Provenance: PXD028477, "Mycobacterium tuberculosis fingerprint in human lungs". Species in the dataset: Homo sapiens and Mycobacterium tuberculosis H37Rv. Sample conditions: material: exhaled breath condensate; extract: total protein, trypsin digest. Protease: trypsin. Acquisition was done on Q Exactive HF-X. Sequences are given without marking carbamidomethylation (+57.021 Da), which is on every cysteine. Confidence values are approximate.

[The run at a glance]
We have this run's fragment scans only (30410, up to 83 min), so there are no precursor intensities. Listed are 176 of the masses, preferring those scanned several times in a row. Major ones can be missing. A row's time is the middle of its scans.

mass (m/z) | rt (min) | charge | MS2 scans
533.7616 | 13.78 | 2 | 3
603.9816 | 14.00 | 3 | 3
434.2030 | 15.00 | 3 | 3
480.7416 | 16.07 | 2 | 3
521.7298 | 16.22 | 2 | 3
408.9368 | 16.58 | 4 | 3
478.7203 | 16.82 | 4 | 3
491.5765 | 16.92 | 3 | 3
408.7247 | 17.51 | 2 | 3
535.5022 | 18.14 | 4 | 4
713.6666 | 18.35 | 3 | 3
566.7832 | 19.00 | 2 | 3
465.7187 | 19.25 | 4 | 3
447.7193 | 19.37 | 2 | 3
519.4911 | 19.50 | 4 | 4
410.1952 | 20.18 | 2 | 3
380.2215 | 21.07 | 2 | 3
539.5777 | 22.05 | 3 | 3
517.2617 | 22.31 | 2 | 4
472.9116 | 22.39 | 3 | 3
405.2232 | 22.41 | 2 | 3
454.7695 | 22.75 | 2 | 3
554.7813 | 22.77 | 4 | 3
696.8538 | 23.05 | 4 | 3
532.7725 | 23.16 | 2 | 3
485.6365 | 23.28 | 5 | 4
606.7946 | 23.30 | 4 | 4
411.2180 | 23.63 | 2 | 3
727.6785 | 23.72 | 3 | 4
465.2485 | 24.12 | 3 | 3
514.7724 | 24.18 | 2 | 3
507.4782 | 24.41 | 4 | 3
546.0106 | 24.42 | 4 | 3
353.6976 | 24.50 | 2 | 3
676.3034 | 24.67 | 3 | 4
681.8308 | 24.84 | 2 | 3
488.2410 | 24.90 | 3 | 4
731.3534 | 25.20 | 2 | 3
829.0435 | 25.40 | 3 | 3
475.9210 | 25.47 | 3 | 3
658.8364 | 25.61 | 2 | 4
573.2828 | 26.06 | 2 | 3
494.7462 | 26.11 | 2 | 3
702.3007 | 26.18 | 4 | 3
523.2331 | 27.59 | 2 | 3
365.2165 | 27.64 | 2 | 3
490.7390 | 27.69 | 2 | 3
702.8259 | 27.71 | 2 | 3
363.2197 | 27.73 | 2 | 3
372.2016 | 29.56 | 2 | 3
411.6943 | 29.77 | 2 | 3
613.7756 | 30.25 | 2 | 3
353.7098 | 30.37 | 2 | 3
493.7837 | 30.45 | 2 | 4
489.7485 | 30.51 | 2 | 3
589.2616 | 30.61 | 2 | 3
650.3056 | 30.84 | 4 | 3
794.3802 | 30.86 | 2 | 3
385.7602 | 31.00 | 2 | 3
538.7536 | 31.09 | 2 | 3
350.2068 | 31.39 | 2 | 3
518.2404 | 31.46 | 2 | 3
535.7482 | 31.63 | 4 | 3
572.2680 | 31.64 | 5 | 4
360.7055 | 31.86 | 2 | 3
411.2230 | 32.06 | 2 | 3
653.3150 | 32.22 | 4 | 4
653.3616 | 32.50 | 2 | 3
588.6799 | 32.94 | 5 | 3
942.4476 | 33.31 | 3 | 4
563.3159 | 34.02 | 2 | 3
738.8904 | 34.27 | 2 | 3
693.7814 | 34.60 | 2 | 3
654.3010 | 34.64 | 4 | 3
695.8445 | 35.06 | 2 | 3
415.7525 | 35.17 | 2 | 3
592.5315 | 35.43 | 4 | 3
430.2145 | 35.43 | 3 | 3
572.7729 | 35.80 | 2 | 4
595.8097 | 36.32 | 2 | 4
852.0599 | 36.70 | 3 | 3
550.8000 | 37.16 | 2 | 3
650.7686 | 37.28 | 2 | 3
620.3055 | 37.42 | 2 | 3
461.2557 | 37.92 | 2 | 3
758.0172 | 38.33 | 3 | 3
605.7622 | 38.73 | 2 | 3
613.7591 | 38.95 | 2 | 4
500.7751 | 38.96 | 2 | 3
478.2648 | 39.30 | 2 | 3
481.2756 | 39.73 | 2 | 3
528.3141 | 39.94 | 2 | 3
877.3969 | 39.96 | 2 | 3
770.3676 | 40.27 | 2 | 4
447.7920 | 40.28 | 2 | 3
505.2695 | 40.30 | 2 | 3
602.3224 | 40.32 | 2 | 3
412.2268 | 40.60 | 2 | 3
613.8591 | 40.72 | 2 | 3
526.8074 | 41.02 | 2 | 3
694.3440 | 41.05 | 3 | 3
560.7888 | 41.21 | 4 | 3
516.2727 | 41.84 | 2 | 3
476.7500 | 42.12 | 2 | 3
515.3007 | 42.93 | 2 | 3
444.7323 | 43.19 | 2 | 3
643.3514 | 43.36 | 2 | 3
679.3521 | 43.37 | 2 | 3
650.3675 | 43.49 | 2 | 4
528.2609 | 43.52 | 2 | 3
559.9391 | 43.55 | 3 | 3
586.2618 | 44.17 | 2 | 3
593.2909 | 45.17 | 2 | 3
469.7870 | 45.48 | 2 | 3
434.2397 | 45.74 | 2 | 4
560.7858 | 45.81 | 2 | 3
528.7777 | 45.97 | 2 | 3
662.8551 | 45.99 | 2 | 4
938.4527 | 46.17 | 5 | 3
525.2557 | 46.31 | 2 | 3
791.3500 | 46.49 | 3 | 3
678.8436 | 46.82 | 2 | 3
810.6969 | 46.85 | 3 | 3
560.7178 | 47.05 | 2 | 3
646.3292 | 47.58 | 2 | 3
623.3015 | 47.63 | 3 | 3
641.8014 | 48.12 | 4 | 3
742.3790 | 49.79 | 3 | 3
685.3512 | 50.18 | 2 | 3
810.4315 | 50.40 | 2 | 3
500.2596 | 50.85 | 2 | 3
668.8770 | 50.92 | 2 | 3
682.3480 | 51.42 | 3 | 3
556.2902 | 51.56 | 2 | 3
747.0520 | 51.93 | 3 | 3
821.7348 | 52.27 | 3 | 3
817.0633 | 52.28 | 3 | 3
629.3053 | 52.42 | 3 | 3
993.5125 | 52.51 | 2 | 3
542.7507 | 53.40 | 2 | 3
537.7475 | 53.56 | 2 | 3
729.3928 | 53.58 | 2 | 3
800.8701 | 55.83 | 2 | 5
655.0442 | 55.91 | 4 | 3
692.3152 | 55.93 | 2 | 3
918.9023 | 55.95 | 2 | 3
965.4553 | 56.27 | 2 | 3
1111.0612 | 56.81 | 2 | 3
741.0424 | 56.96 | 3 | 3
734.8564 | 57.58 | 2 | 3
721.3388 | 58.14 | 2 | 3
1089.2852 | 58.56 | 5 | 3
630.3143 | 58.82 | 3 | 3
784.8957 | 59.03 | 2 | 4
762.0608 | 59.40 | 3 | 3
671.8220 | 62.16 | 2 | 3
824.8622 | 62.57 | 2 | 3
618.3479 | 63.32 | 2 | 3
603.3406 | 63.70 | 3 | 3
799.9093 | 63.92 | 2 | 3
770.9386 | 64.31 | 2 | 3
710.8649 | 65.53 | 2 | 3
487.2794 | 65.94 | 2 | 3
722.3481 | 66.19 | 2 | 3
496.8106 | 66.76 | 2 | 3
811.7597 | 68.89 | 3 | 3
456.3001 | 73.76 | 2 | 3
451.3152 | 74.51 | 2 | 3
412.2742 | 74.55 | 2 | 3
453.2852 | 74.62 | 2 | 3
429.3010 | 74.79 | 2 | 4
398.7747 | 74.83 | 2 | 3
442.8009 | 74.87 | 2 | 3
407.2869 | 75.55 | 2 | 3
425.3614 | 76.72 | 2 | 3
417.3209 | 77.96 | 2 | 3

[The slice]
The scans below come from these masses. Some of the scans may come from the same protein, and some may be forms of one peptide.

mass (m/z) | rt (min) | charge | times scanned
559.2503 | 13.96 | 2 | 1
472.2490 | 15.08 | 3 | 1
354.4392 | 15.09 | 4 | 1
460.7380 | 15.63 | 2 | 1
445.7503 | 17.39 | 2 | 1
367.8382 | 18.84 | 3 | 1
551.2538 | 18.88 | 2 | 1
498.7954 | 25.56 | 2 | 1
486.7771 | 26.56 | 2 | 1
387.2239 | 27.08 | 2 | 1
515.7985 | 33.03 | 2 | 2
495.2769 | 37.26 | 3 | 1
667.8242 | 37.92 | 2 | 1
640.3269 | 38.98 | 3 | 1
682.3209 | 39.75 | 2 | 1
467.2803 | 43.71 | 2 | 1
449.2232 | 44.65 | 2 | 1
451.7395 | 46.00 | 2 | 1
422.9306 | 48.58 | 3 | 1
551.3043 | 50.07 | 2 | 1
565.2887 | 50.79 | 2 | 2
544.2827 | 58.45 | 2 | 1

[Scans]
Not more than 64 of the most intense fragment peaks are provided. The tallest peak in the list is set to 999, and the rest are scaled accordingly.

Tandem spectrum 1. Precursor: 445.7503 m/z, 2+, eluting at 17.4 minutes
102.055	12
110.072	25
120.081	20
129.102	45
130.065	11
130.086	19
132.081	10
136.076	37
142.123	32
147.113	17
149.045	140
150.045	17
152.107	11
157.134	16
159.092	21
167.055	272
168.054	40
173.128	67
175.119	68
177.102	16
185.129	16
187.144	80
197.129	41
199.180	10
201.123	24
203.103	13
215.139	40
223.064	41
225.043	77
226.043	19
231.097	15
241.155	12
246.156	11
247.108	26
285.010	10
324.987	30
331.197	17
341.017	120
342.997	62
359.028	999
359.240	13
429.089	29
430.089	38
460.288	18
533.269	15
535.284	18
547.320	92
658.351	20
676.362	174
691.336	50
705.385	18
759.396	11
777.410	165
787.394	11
Top hit: ITESTIAR - confident
From: Decaprenyl diphosphate synthase (uppS, P9WFF7)
Fragment assignments: 102.055 is imm(E), 175.119 is y1, 187.144 is a2, 197.129 is b2-H2O, 215.139 is b2, 246.156 is y2, 359.240 is y3, 460.288 is y4, 547.320 is y5, 658.351 is y6-H2O, 676.362 is y6, 759.396 is y7-H2O, 777.410 is y7

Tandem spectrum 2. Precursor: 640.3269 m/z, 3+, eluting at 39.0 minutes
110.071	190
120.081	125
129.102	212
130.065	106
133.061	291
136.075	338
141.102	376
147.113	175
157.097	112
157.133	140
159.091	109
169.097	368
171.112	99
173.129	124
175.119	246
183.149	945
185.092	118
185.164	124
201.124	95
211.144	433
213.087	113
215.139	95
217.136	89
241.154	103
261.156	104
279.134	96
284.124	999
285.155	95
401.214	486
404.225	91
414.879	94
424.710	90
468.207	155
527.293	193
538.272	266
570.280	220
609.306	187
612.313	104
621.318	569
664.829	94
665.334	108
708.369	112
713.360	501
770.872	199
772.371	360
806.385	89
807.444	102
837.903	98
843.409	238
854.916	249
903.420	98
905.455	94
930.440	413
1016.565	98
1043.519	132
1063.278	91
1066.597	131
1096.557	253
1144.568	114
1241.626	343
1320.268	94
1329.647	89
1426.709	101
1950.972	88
Top hit: PLPADPSPTLSAYAHPER - confident
From: Putative thiosulfate sulfurtransferase SseA (sseA, P9WHF7)
Fragment assignments: 110.071 is imm(H), 136.075 is imm(Y), 141.102 is internal PA-CO, 157.097 is internal PS-CO, 169.097 is internal PA, 173.129 is internal LS-CO, 175.119 is y1, 183.149 is a2, 185.092 is internal PS, 201.124 is internal LS, 211.144 is b2, 213.087 is internal DP, 215.139 is internal TL, 284.124 is internal PAD, 401.214 is y3, 468.207 is internal PADPS, 538.272 is y4, 570.280 is y16^3, 609.306 is y5, 612.313 is y11-H2O^2, 621.318 is y11^2, 664.829 is y12^2, 665.334 is y12^2 13C, 713.360 is y13^2, 770.872 is y14^2, 772.371 is y6, 806.385 is y15^2, 843.409 is y7, 854.916 is y16^2, 930.440 is y8, 1043.519 is y9, 1144.568 is y10, 1241.626 is y11

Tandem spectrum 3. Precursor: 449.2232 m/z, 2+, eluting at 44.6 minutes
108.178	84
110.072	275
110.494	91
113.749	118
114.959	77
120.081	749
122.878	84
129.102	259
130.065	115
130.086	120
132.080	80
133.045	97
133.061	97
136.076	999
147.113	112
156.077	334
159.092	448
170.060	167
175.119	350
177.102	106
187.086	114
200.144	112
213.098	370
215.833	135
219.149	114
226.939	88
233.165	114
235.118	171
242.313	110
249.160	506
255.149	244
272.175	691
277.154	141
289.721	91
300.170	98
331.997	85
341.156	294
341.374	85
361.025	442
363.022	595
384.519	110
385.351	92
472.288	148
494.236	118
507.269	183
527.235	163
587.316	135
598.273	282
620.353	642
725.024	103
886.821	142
Top hit: WIAWGAGH - confident
From: Gamma-glutamyl phosphate reductase (proA, P9WHV1)
Fragment assignments: 110.072 is imm(H), 156.077 is y1, 159.092 is imm(W), 213.098 is y2, 272.175 is a2, 300.170 is b2, 341.156 is y4, 527.235 is y5, 598.273 is y6

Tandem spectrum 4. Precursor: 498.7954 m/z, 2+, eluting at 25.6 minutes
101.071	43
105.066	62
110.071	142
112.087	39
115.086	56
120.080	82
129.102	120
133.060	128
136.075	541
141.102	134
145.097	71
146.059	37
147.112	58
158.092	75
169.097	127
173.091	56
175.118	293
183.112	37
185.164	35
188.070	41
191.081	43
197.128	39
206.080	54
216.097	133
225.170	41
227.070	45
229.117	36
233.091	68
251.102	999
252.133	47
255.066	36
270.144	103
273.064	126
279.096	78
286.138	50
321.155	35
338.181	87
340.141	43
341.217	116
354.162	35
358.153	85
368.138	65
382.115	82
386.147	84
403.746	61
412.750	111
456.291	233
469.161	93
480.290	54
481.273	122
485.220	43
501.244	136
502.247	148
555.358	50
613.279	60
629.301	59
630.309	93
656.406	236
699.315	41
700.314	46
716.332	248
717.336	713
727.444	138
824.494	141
Top hit: TAPATVPLAR - confident
From: Putative 8-oxo-dGTP diphosphatase 3 (mutT3, P9WIX9)
Fragment assignments: 112.087 is imm(R-NH3), 145.097 is a2, 158.092 is y1-NH3, 173.091 is b2, 175.118 is y1, 252.133 is b3-H2O, 270.144 is b3, 403.746 is y8-H2O^2, 412.750 is y8^2, 456.291 is y4, 555.358 is y5, 656.406 is y6, 727.444 is y7, 824.494 is y8

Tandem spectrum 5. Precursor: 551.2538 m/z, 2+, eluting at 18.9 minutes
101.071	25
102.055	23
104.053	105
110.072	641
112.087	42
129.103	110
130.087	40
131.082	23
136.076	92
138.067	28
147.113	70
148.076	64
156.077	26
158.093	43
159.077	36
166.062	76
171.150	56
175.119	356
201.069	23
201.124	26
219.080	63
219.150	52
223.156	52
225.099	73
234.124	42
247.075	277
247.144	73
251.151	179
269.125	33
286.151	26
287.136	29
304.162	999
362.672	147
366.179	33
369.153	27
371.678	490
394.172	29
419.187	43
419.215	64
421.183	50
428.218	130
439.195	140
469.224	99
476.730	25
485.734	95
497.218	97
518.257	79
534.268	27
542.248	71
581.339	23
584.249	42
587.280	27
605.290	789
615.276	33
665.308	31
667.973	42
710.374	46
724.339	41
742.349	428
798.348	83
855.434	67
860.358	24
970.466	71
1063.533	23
Top hit: MDIHSVDER - confident
From: UPF0336 protein Rv0637 (Rv0637, P9WFJ9)
Fragment assignments: 102.055 is imm(E), 104.053 is imm(M), 110.072 is imm(H), 112.087 is imm(R-NH3), 158.093 is y1-NH3, 175.119 is y1, 219.080 is a2, 223.156 is internal IH-CO, 225.099 is internal HS, 247.075 is b2, 251.151 is internal IH, 286.151 is y2-H2O, 287.136 is y2-NH3, 304.162 is y2, 362.672 is y6-H2O^2, 366.179 is internal DIH, 371.678 is y6^2, 419.187 is y3, 419.215 is y7-H2O^2, 428.218 is y7^2, 439.195 is internal HSVD, 469.224 is a4, 476.730 is y8-H2O^2, 485.734 is y8^2, 497.218 is b4, 518.257 is y4, 542.248 is parent-H2O^2, 584.249 is b5, 587.280 is y5-H2O, 605.290 is y5, 665.308 is b6-H2O, 724.339 is y6-H2O, 742.349 is y6, 798.348 is b7, 855.434 is y7, 970.466 is y8

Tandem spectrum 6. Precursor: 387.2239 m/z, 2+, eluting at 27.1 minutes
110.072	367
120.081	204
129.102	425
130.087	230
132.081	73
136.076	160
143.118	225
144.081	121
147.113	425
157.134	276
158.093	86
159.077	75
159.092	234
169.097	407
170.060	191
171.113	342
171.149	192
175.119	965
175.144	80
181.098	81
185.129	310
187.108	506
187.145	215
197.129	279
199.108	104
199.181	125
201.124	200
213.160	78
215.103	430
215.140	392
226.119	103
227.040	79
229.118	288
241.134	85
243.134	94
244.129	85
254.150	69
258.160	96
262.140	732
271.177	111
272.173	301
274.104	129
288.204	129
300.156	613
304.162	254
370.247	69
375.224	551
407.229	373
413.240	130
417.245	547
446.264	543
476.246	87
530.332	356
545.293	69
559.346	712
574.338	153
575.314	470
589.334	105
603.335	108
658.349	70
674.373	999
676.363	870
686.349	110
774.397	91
Top hit: VDLALDK - confident
From: Mycolic acid methyltransferase MmaA1 (mmaA1, P9WPB1)
Fragment assignments: 129.102 is y1-H2O, 130.087 is y1-NH3, 147.113 is y1, 187.108 is a2, 215.103 is b2, 244.129 is y2-H2O, 262.140 is y2, 300.156 is internal DLA, 375.224 is y3, 413.240 is internal DLAL, 446.264 is y4, 559.346 is y5, 674.373 is y6

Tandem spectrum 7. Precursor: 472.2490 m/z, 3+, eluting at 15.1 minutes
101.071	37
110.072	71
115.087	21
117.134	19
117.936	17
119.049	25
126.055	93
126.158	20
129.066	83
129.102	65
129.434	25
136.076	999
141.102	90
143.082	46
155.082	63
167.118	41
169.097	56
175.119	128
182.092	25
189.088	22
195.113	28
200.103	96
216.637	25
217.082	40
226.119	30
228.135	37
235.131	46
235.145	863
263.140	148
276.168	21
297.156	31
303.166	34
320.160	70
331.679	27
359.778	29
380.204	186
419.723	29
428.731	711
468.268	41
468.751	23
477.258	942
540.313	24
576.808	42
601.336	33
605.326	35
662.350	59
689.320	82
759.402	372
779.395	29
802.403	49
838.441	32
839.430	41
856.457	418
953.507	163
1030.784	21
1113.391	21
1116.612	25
Top hit: YVGAAPPPGHGVHR - confident
From: UPF0098 protein Rv2140c (Rv2140c, P9WFN1)
Fragment assignments: 101.071 is internal GA-CO, 110.072 is imm(H), 115.087 is internal AA-CO, 129.066 is internal GA, 136.076 is imm(Y), 141.102 is internal AP-CO, 143.082 is internal AA, 155.082 is internal PG, 167.118 is internal PP-CO, 169.097 is internal AP, 175.119 is y1, 195.113 is internal PP, 200.103 is internal GAA, 228.135 is internal VGA, 235.145 is a2, 263.140 is b2, 297.156 is internal GAAP, 303.166 is y5^2, 320.160 is b3, 331.679 is y6^2, 380.204 is y7^2, 428.731 is y8^2, 468.268 is y4, 477.258 is y9^2, 576.808 is y12^2, 605.326 is y5, 662.350 is y6, 759.402 is y7, 839.430 is y8-NH3, 856.457 is y8, 953.507 is y9

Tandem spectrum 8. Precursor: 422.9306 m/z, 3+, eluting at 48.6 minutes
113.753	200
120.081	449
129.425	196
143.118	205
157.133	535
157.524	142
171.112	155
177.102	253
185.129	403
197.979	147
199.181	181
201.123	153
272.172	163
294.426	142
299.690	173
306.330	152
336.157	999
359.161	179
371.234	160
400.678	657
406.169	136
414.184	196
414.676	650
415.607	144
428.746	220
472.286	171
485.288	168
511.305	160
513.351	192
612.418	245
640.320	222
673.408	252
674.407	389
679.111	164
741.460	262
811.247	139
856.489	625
Top hit: LAIIDEVIKPR - confident
From: Adenosine deaminase (add, P63907)
Fragment assignments: 157.133 is a2, 185.129 is b2, 272.172 is y2, 371.234 is y6^2, 428.746 is y7^2, 485.288 is y8^2, 513.351 is y4, 612.418 is y5, 741.460 is y6, 856.489 is y7

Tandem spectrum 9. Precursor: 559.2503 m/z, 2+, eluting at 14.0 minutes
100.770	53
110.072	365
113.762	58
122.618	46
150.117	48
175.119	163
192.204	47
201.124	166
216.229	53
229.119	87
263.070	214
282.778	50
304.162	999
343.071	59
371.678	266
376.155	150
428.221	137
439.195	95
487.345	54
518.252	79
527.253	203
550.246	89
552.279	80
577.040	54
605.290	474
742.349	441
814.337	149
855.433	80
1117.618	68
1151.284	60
Against scan 5, the neutral mass is about 15.99 Da heavier. Recurring here: scan 5's y1, y2, y4, y5, y6, y6^2, y7 and y7^2. Shifted by that mass: that scan's b2 to 263.070, b7 to 814.337.
Top hit: M(+15.99)DIHSVDER - confident
From: UPF0336 protein Rv0637 (Rv0637, P9WFJ9)
Fragment assignments: 110.072 is imm(H), 175.119 is y1, 201.124 is internal DI-CO, 229.119 is internal DI, 263.070 is b2, 304.162 is y2, 371.678 is y6^2, 376.155 is b3, 428.221 is y7^2, 439.195 is internal HSVD, 518.252 is y4, 527.253 is parent-CH4SO^2, 550.246 is parent-H2O^2, 605.290 is y5, 742.349 is y6, 814.337 is b7, 855.433 is y7

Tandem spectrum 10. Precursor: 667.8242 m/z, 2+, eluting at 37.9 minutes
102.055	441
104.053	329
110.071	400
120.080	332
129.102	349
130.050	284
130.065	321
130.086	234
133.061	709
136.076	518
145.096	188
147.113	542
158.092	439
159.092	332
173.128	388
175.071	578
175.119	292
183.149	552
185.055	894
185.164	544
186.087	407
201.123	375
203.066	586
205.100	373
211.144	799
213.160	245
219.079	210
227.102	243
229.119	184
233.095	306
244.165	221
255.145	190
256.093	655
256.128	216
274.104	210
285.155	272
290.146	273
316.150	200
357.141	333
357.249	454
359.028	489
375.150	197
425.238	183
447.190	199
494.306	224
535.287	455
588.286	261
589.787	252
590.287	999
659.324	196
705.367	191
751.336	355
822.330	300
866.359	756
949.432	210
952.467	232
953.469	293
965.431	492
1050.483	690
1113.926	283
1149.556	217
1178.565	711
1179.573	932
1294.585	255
Top hit: NAVTDEMSAQLR - fairly confident
From: Probable enoyl-CoA hydratase EchA14 (echA14, P9WNN5)
Fragment assignments: 102.055 is imm(E), 104.053 is imm(M), 158.092 is a2, 175.119 is y1, 186.087 is b2, 285.155 is b3, 705.367 is y6, 949.432 is y8, 1050.483 is y9, 1149.556 is y10
Looks chimeric with: DSATMSLDPEEEAEHPIK, 3+, precursor 666.97. Ions: 147.113 is y1, 203.066 is b2, 274.104 is b3, 357.249 is y3, 375.150 is b4, 494.306 is y4, 952.467 is y8, 1178.565 is y10

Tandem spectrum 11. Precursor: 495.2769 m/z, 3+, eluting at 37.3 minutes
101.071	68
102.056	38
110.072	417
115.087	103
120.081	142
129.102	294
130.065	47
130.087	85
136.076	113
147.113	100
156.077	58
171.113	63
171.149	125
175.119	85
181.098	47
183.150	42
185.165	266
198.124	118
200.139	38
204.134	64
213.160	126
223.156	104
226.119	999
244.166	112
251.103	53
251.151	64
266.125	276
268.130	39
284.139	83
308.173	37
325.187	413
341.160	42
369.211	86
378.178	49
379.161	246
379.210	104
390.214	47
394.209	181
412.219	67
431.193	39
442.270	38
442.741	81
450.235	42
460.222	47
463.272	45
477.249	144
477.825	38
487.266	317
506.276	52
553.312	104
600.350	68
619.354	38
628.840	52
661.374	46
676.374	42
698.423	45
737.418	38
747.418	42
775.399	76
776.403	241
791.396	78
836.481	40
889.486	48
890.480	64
Top hit: AGHIPTAVHIPWGK - confident
From: Putative thiosulfate sulfurtransferase SseA (sseA, P9WHF7)
Fragment assignments: 101.071 is a2, 110.072 is imm(H), 129.102 is y1-H2O, 130.087 is y1-NH3, 147.113 is y1, 204.134 is y2, 266.125 is b3, 308.173 is internal GHI, 341.160 is internal PWG, 369.211 is y6^2, 379.210 is b4, 390.214 is y3, 442.741 is b9^2, 487.266 is y4, 506.276 is internal PTAVH, 553.312 is y10^2, 600.350 is y5, 619.354 is internal PTAVHI, 737.418 is y6, 747.418 is b8, 836.481 is y7, 890.480 is y8-NH3

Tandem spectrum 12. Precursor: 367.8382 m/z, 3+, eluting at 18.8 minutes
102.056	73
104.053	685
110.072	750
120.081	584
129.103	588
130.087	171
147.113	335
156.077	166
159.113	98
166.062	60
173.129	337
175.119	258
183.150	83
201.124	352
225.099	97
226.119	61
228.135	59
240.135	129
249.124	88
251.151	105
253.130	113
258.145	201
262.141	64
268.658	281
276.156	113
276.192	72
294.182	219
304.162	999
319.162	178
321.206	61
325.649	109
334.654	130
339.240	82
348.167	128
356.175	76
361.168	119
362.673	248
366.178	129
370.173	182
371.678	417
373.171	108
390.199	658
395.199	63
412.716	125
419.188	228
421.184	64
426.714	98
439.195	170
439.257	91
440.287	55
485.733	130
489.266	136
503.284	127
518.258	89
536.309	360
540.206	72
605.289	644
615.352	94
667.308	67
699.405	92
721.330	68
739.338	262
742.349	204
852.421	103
Same neutral mass as scan 5, in a different charge state and at about the same time. Recurring here: scan 5's y1, y2, y3, y4, y5, y6, y6^2 and y8^2.
Top hit: MDIHSVDER - confident
From: UPF0336 protein Rv0637 (Rv0637, P9WFJ9)
Fragment assignments: 102.056 is imm(E), 104.053 is imm(M), 110.072 is imm(H), 175.119 is y1, 304.162 is y2, 362.673 is y6-H2O^2, 366.178 is internal DIH, 371.678 is y6^2, 419.188 is y3, 439.195 is internal HSVD, 485.733 is y8^2, 518.258 is y4, 605.289 is y5, 742.349 is y6
Looks chimeric with: FEKPIVAGDK, 3+, precursor 368.54. Ions: 147.113 is y1, 262.141 is y2, 319.162 is y3, 390.199 is y4, 489.266 is y5, 615.352 is b5, 699.405 is y7

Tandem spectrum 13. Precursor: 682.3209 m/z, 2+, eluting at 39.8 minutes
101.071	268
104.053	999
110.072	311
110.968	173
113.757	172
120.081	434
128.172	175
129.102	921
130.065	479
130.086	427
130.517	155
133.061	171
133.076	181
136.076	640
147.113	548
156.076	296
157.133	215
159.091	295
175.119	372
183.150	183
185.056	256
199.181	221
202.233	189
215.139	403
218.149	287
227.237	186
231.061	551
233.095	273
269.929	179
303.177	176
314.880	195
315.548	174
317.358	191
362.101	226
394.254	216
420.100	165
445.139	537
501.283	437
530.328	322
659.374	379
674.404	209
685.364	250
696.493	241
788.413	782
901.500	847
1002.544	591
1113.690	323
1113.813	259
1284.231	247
Top hit: DDMTLEEAQLAK - fairly confident
From: Mycolic acid methyltransferase MmaA1 (mmaA1, P9WPB1)
Fragment assignments: 101.071 is imm(Q), 104.053 is imm(M), 129.102 is y1-H2O, 130.086 is y1-NH3, 147.113 is y1, 218.149 is y2, 231.061 is b2, 362.101 is b3, 445.139 is b4-H2O, 530.328 is y5, 659.374 is y6, 788.413 is y7, 901.500 is y8, 1002.544 is y9

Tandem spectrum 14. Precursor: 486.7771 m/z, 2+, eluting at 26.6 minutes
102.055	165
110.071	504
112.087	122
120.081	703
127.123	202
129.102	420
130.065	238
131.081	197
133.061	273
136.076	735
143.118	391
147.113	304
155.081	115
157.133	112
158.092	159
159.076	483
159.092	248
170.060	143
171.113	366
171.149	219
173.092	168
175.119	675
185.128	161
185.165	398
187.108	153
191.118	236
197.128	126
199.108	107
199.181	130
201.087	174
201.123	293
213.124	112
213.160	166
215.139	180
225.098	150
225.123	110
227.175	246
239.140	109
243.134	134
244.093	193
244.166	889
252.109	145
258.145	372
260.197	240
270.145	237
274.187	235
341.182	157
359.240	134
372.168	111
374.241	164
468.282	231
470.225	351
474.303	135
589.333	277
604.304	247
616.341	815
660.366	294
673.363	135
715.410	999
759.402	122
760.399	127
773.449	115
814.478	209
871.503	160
Top hit: TGVVEQLAR - confident
From: Uncharacterized transporter Rv2685 (Rv2685, P9WPD7)
Fragment assignments: 102.055 is imm(E), 112.087 is imm(R-NH3), 131.081 is a2, 158.092 is y1-NH3, 159.076 is b2, 175.119 is y1, 258.145 is b3, 359.240 is y3, 616.341 is y5, 715.410 is y6, 814.478 is y7, 871.503 is y8

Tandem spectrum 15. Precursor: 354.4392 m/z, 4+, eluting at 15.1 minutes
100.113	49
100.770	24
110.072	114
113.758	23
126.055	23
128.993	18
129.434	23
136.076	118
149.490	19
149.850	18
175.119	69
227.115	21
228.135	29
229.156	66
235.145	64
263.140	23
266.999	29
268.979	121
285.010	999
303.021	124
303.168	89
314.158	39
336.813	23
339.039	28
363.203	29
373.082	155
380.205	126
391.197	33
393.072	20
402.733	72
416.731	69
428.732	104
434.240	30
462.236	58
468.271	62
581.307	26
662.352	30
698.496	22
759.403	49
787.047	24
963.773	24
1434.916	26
Same neutral mass as scan 7, in a different charge state and at about the same time. Recurring here: scan 7's b2, y1, y4, y5^2, y6, y7, y7^2 and y8^2.
Top hit: YVGAAPPPGHGVHR - confident
From: UPF0098 protein Rv2140c (Rv2140c, P9WFN1)
Fragment assignments: 110.072 is imm(H), 136.076 is imm(Y), 175.119 is y1, 228.135 is internal VGA, 235.145 is a2, 263.140 is b2, 303.168 is y5^2, 363.203 is a4, 380.205 is y7^2, 391.197 is b4, 428.732 is y8^2, 434.240 is a5, 462.236 is b5, 468.271 is y4, 662.352 is y6, 759.403 is y7

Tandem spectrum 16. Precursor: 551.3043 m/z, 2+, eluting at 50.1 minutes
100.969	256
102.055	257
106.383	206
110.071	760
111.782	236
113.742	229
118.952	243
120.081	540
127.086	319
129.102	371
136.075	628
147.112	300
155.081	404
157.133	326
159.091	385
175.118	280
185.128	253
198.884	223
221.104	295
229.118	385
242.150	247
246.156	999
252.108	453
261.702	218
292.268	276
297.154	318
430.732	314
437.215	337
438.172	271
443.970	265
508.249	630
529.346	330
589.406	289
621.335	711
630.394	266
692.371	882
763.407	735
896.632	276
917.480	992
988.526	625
Top hit: IAGPAALFDAR - confident
From: Probable enoyl-CoA hydratase EchA14 (echA14, P9WNN5)
Fragment assignments: 120.081 is imm(F), 127.086 is internal GP-CO, 155.081 is internal GP, 157.133 is a2, 175.118 is y1, 185.128 is b2, 242.150 is b3, 246.156 is y2, 297.154 is internal AGPA, 430.732 is y8^2, 508.249 is y4, 621.335 is y5, 692.371 is y6, 763.407 is y7, 917.480 is y9, 988.526 is y10

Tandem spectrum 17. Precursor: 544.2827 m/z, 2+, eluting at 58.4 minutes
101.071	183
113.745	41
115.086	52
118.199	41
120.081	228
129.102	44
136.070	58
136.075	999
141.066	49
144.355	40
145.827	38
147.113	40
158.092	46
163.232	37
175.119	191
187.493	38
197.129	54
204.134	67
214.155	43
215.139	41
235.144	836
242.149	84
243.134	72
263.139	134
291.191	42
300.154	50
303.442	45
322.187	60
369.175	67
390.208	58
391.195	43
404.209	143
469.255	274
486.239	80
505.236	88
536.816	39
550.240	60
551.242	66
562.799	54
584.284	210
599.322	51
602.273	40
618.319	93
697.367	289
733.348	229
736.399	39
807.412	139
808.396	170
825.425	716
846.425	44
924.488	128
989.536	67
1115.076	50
Top hit: YVQLDFFR - confident
From: UPF0336 protein Rv0637 (Rv0637, P9WFJ9)
Fragment assignments: 101.071 is imm(Q), 120.081 is imm(F), 136.075 is imm(Y), 158.092 is y1-NH3, 175.119 is y1, 214.155 is internal QL-CO, 235.144 is a2, 242.149 is internal QL, 263.139 is b2, 322.187 is y2, 391.195 is b3, 404.209 is y6-H2O^2, 469.255 is y3, 584.284 is y4, 697.367 is y5, 807.412 is y6-H2O, 808.396 is y6-NH3, 825.425 is y6, 924.488 is y7

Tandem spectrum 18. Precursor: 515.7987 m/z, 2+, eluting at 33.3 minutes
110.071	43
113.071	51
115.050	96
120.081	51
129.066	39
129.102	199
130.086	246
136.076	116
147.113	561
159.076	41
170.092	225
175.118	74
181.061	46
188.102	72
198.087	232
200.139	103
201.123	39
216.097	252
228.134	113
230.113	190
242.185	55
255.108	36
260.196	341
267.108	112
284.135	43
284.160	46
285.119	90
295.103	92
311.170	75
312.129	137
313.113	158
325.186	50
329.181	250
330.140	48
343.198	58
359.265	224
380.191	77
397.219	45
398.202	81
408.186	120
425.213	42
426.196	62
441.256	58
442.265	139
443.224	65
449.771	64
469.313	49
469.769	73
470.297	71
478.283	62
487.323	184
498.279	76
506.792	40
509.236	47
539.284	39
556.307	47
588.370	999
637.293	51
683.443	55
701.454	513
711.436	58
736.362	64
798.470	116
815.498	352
Top hit: GGTNLTQVLK - confident
From: Integration host factor (mihF, P71658)
Fragment assignments: 115.050 is b2, 129.102 is y1-H2O, 130.086 is y1-NH3, 147.113 is y1, 159.076 is internal GT, 188.102 is a3, 198.087 is b3-H2O, 200.139 is internal NL-CO, 216.097 is b3, 228.134 is internal NL, 230.113 is internal TQ, 242.185 is y2-H2O, 260.196 is y2, 311.170 is internal TNL-H2O, 312.129 is b4-H2O, 313.113 is b4-NH3, 325.186 is internal LTQ-H2O, 329.181 is internal TNL, 330.140 is b4, 343.198 is internal LTQ, 359.265 is y3, 425.213 is b5-H2O, 426.196 is b5-NH3, 442.265 is internal LTQV, 443.224 is b5, 449.771 is y8-H2O^2, 469.313 is y4-H2O, 470.297 is y4-NH3, 478.283 is y9-H2O^2, 487.323 is y4, 506.792 is parent-H2O^2, 588.370 is y5, 683.443 is y6-H2O, 701.454 is y6, 798.470 is y7-NH3, 815.498 is y7

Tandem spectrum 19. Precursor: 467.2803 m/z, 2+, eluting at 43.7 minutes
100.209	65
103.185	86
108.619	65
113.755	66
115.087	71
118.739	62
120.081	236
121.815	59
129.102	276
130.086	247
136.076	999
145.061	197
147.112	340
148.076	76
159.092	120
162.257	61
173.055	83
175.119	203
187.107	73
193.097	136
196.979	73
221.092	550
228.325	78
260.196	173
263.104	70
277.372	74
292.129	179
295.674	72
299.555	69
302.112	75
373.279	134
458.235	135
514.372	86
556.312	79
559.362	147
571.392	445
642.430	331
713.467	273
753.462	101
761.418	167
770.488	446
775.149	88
Top hit: YGAAGLLLR - confident
From: Putative 8-oxo-dGTP diphosphatase 3 (mutT3, P9WIX9)
Fragment assignments: 136.076 is imm(Y), 175.119 is y1, 193.097 is a2, 221.092 is b2, 292.129 is b3, 514.372 is y4, 571.392 is y5, 642.430 is y6, 713.467 is y7, 753.462 is y8-NH3, 770.488 is y8

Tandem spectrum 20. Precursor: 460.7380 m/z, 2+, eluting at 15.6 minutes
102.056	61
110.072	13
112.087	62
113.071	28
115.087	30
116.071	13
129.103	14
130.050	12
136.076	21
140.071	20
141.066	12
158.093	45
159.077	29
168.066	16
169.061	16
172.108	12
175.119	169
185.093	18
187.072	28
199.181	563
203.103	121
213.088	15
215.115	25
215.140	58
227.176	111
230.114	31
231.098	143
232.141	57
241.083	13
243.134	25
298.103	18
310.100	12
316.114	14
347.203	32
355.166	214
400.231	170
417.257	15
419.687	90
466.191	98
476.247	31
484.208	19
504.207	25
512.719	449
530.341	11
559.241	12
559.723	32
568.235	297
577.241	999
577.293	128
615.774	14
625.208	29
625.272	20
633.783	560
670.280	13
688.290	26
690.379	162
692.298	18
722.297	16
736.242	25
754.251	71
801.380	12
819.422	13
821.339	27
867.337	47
Top hit: TEITEATR - confident
From: Decaprenyl diphosphate synthase (uppS, P9WFF7)
Fragment assignments: 102.056 is imm(E), 112.087 is imm(R-NH3), 158.093 is y1-NH3, 175.119 is y1, 203.103 is a2, 213.088 is b2-H2O, 230.114 is y4-NH3^2, 231.098 is b2, 347.203 is y3, 476.247 is y4, 577.293 is y5, 690.379 is y6, 819.422 is y7

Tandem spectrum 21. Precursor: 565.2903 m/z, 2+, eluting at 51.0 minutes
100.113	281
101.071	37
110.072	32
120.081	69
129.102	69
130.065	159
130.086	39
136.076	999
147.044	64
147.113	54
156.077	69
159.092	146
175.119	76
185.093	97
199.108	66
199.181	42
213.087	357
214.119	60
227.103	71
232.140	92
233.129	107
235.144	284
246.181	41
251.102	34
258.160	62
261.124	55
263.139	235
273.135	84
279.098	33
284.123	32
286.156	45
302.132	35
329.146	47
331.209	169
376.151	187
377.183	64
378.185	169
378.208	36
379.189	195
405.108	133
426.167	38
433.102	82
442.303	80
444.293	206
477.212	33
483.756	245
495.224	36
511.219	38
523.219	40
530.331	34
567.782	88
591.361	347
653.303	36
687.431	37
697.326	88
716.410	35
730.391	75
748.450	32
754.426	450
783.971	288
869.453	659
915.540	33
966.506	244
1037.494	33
Top hit: YPDYFIVGR - confident
From: UPF0336 protein Rv0637 (Rv0637, P9WFJ9)
Fragment assignments: 120.081 is imm(F), 136.076 is imm(Y), 175.119 is y1, 185.093 is internal PD-CO, 213.087 is internal PD, 232.140 is y2, 233.129 is a2, 251.102 is internal DY-CO, 261.124 is b2, 279.098 is internal DY, 331.209 is y3, 376.151 is b3, 426.167 is internal DYF, 444.293 is y4, 483.756 is y8^2, 523.219 is internal PDYF, 591.361 is y5, 754.426 is y6, 869.453 is y7, 966.506 is y8

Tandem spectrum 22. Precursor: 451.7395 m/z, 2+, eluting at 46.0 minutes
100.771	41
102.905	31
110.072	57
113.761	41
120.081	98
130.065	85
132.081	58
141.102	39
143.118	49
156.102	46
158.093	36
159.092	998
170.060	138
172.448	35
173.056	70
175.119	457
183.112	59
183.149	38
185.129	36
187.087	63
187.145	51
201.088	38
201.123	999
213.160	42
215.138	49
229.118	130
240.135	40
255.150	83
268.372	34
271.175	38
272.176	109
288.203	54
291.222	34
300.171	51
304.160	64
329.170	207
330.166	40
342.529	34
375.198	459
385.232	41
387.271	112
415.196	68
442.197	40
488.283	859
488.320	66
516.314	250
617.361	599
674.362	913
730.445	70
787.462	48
Top hit: DLWLAER - fairly confident
From: Putative thiosulfate sulfurtransferase SseA (sseA, P9WHF7)
Fragment assignments: 158.093 is y1-NH3, 159.092 is imm(W), 175.119 is y1, 185.129 is internal LA, 201.088 is internal AE, 201.123 is a2, 229.118 is b2, 272.176 is internal LW-CO, 300.171 is internal LW, 304.160 is y2, 329.170 is y5-NH3^2, 375.198 is y3, 415.196 is b3, 488.283 is y4, 674.362 is y5

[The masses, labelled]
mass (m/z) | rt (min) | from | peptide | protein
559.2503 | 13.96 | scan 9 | M(+15.99)DIHSVDER | Rv0637
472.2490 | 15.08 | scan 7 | YVGAAPPPGHGVHR | Rv2140c
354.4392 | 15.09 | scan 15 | YVGAAPPPGHGVHR | Rv2140c
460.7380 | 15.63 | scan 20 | TEITEATR | uppS
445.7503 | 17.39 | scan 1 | ITESTIAR | uppS
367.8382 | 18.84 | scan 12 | MDIHSVDER | Rv0637
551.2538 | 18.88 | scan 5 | MDIHSVDER | Rv0637
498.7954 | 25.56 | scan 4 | TAPATVPLAR | mutT3
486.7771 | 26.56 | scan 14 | TGVVEQLAR | Rv2685
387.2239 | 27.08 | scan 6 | VDLALDK | mmaA1
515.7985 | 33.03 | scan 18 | GGTNLTQVLK | mihF
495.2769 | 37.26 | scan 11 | AGHIPTAVHIPWGK | sseA
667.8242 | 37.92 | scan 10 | NAVTDEMSAQLR | echA14
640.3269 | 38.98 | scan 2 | PLPADPSPTLSAYAHPER | sseA
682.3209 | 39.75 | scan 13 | DDMTLEEAQLAK | mmaA1
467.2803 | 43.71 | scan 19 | YGAAGLLLR | mutT3
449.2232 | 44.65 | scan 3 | WIAWGAGH | proA
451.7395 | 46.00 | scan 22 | DLWLAER | sseA
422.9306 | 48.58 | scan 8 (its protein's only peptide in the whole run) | LAIIDEVIKPR | add (rests on one peptide)
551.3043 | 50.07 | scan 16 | IAGPAALFDAR | echA14
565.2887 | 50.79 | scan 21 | YPDYFIVGR | Rv0637
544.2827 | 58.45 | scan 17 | YVQLDFFR | Rv0637

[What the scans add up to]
- Scans 1 and 20: 2 peptides of Decaprenyl diphosphate synthase (uppS, P9WFF7). These scans cover residues 199-206 and 222-229 of its 296 residues.
- Scans 2, 11 and 22: 3 peptides of Putative thiosulfate sulfurtransferase SseA (sseA, P9WHF7). These scans cover residues 2-19, 127-133 and 201-214 of its 297 residues.
- Scans 4 and 19: 2 peptides of Putative 8-oxo-dGTP diphosphatase 3 (mutT3, P9WIX9). These scans cover residues 32-40 and 166-175 of its 217 residues.
- Scans 5, 9, 12, 17 and 21: 3 peptides of UPF0336 protein Rv0637 (Rv0637, P9WFJ9). These scans cover residues 14-22, 66-73 and 107-115 of its 166 residues.
- Scans 6 and 13: 2 peptides of Mycolic acid methyltransferase MmaA1 (mmaA1, P9WPB1). These scans cover residues 40-58 of its 286 residues.
- Scans 10 and 16: 2 peptides of Probable enoyl-CoA hydratase EchA14 (echA14, P9WNN5). These scans cover residues 27-38 and 123-133 of its 256 residues.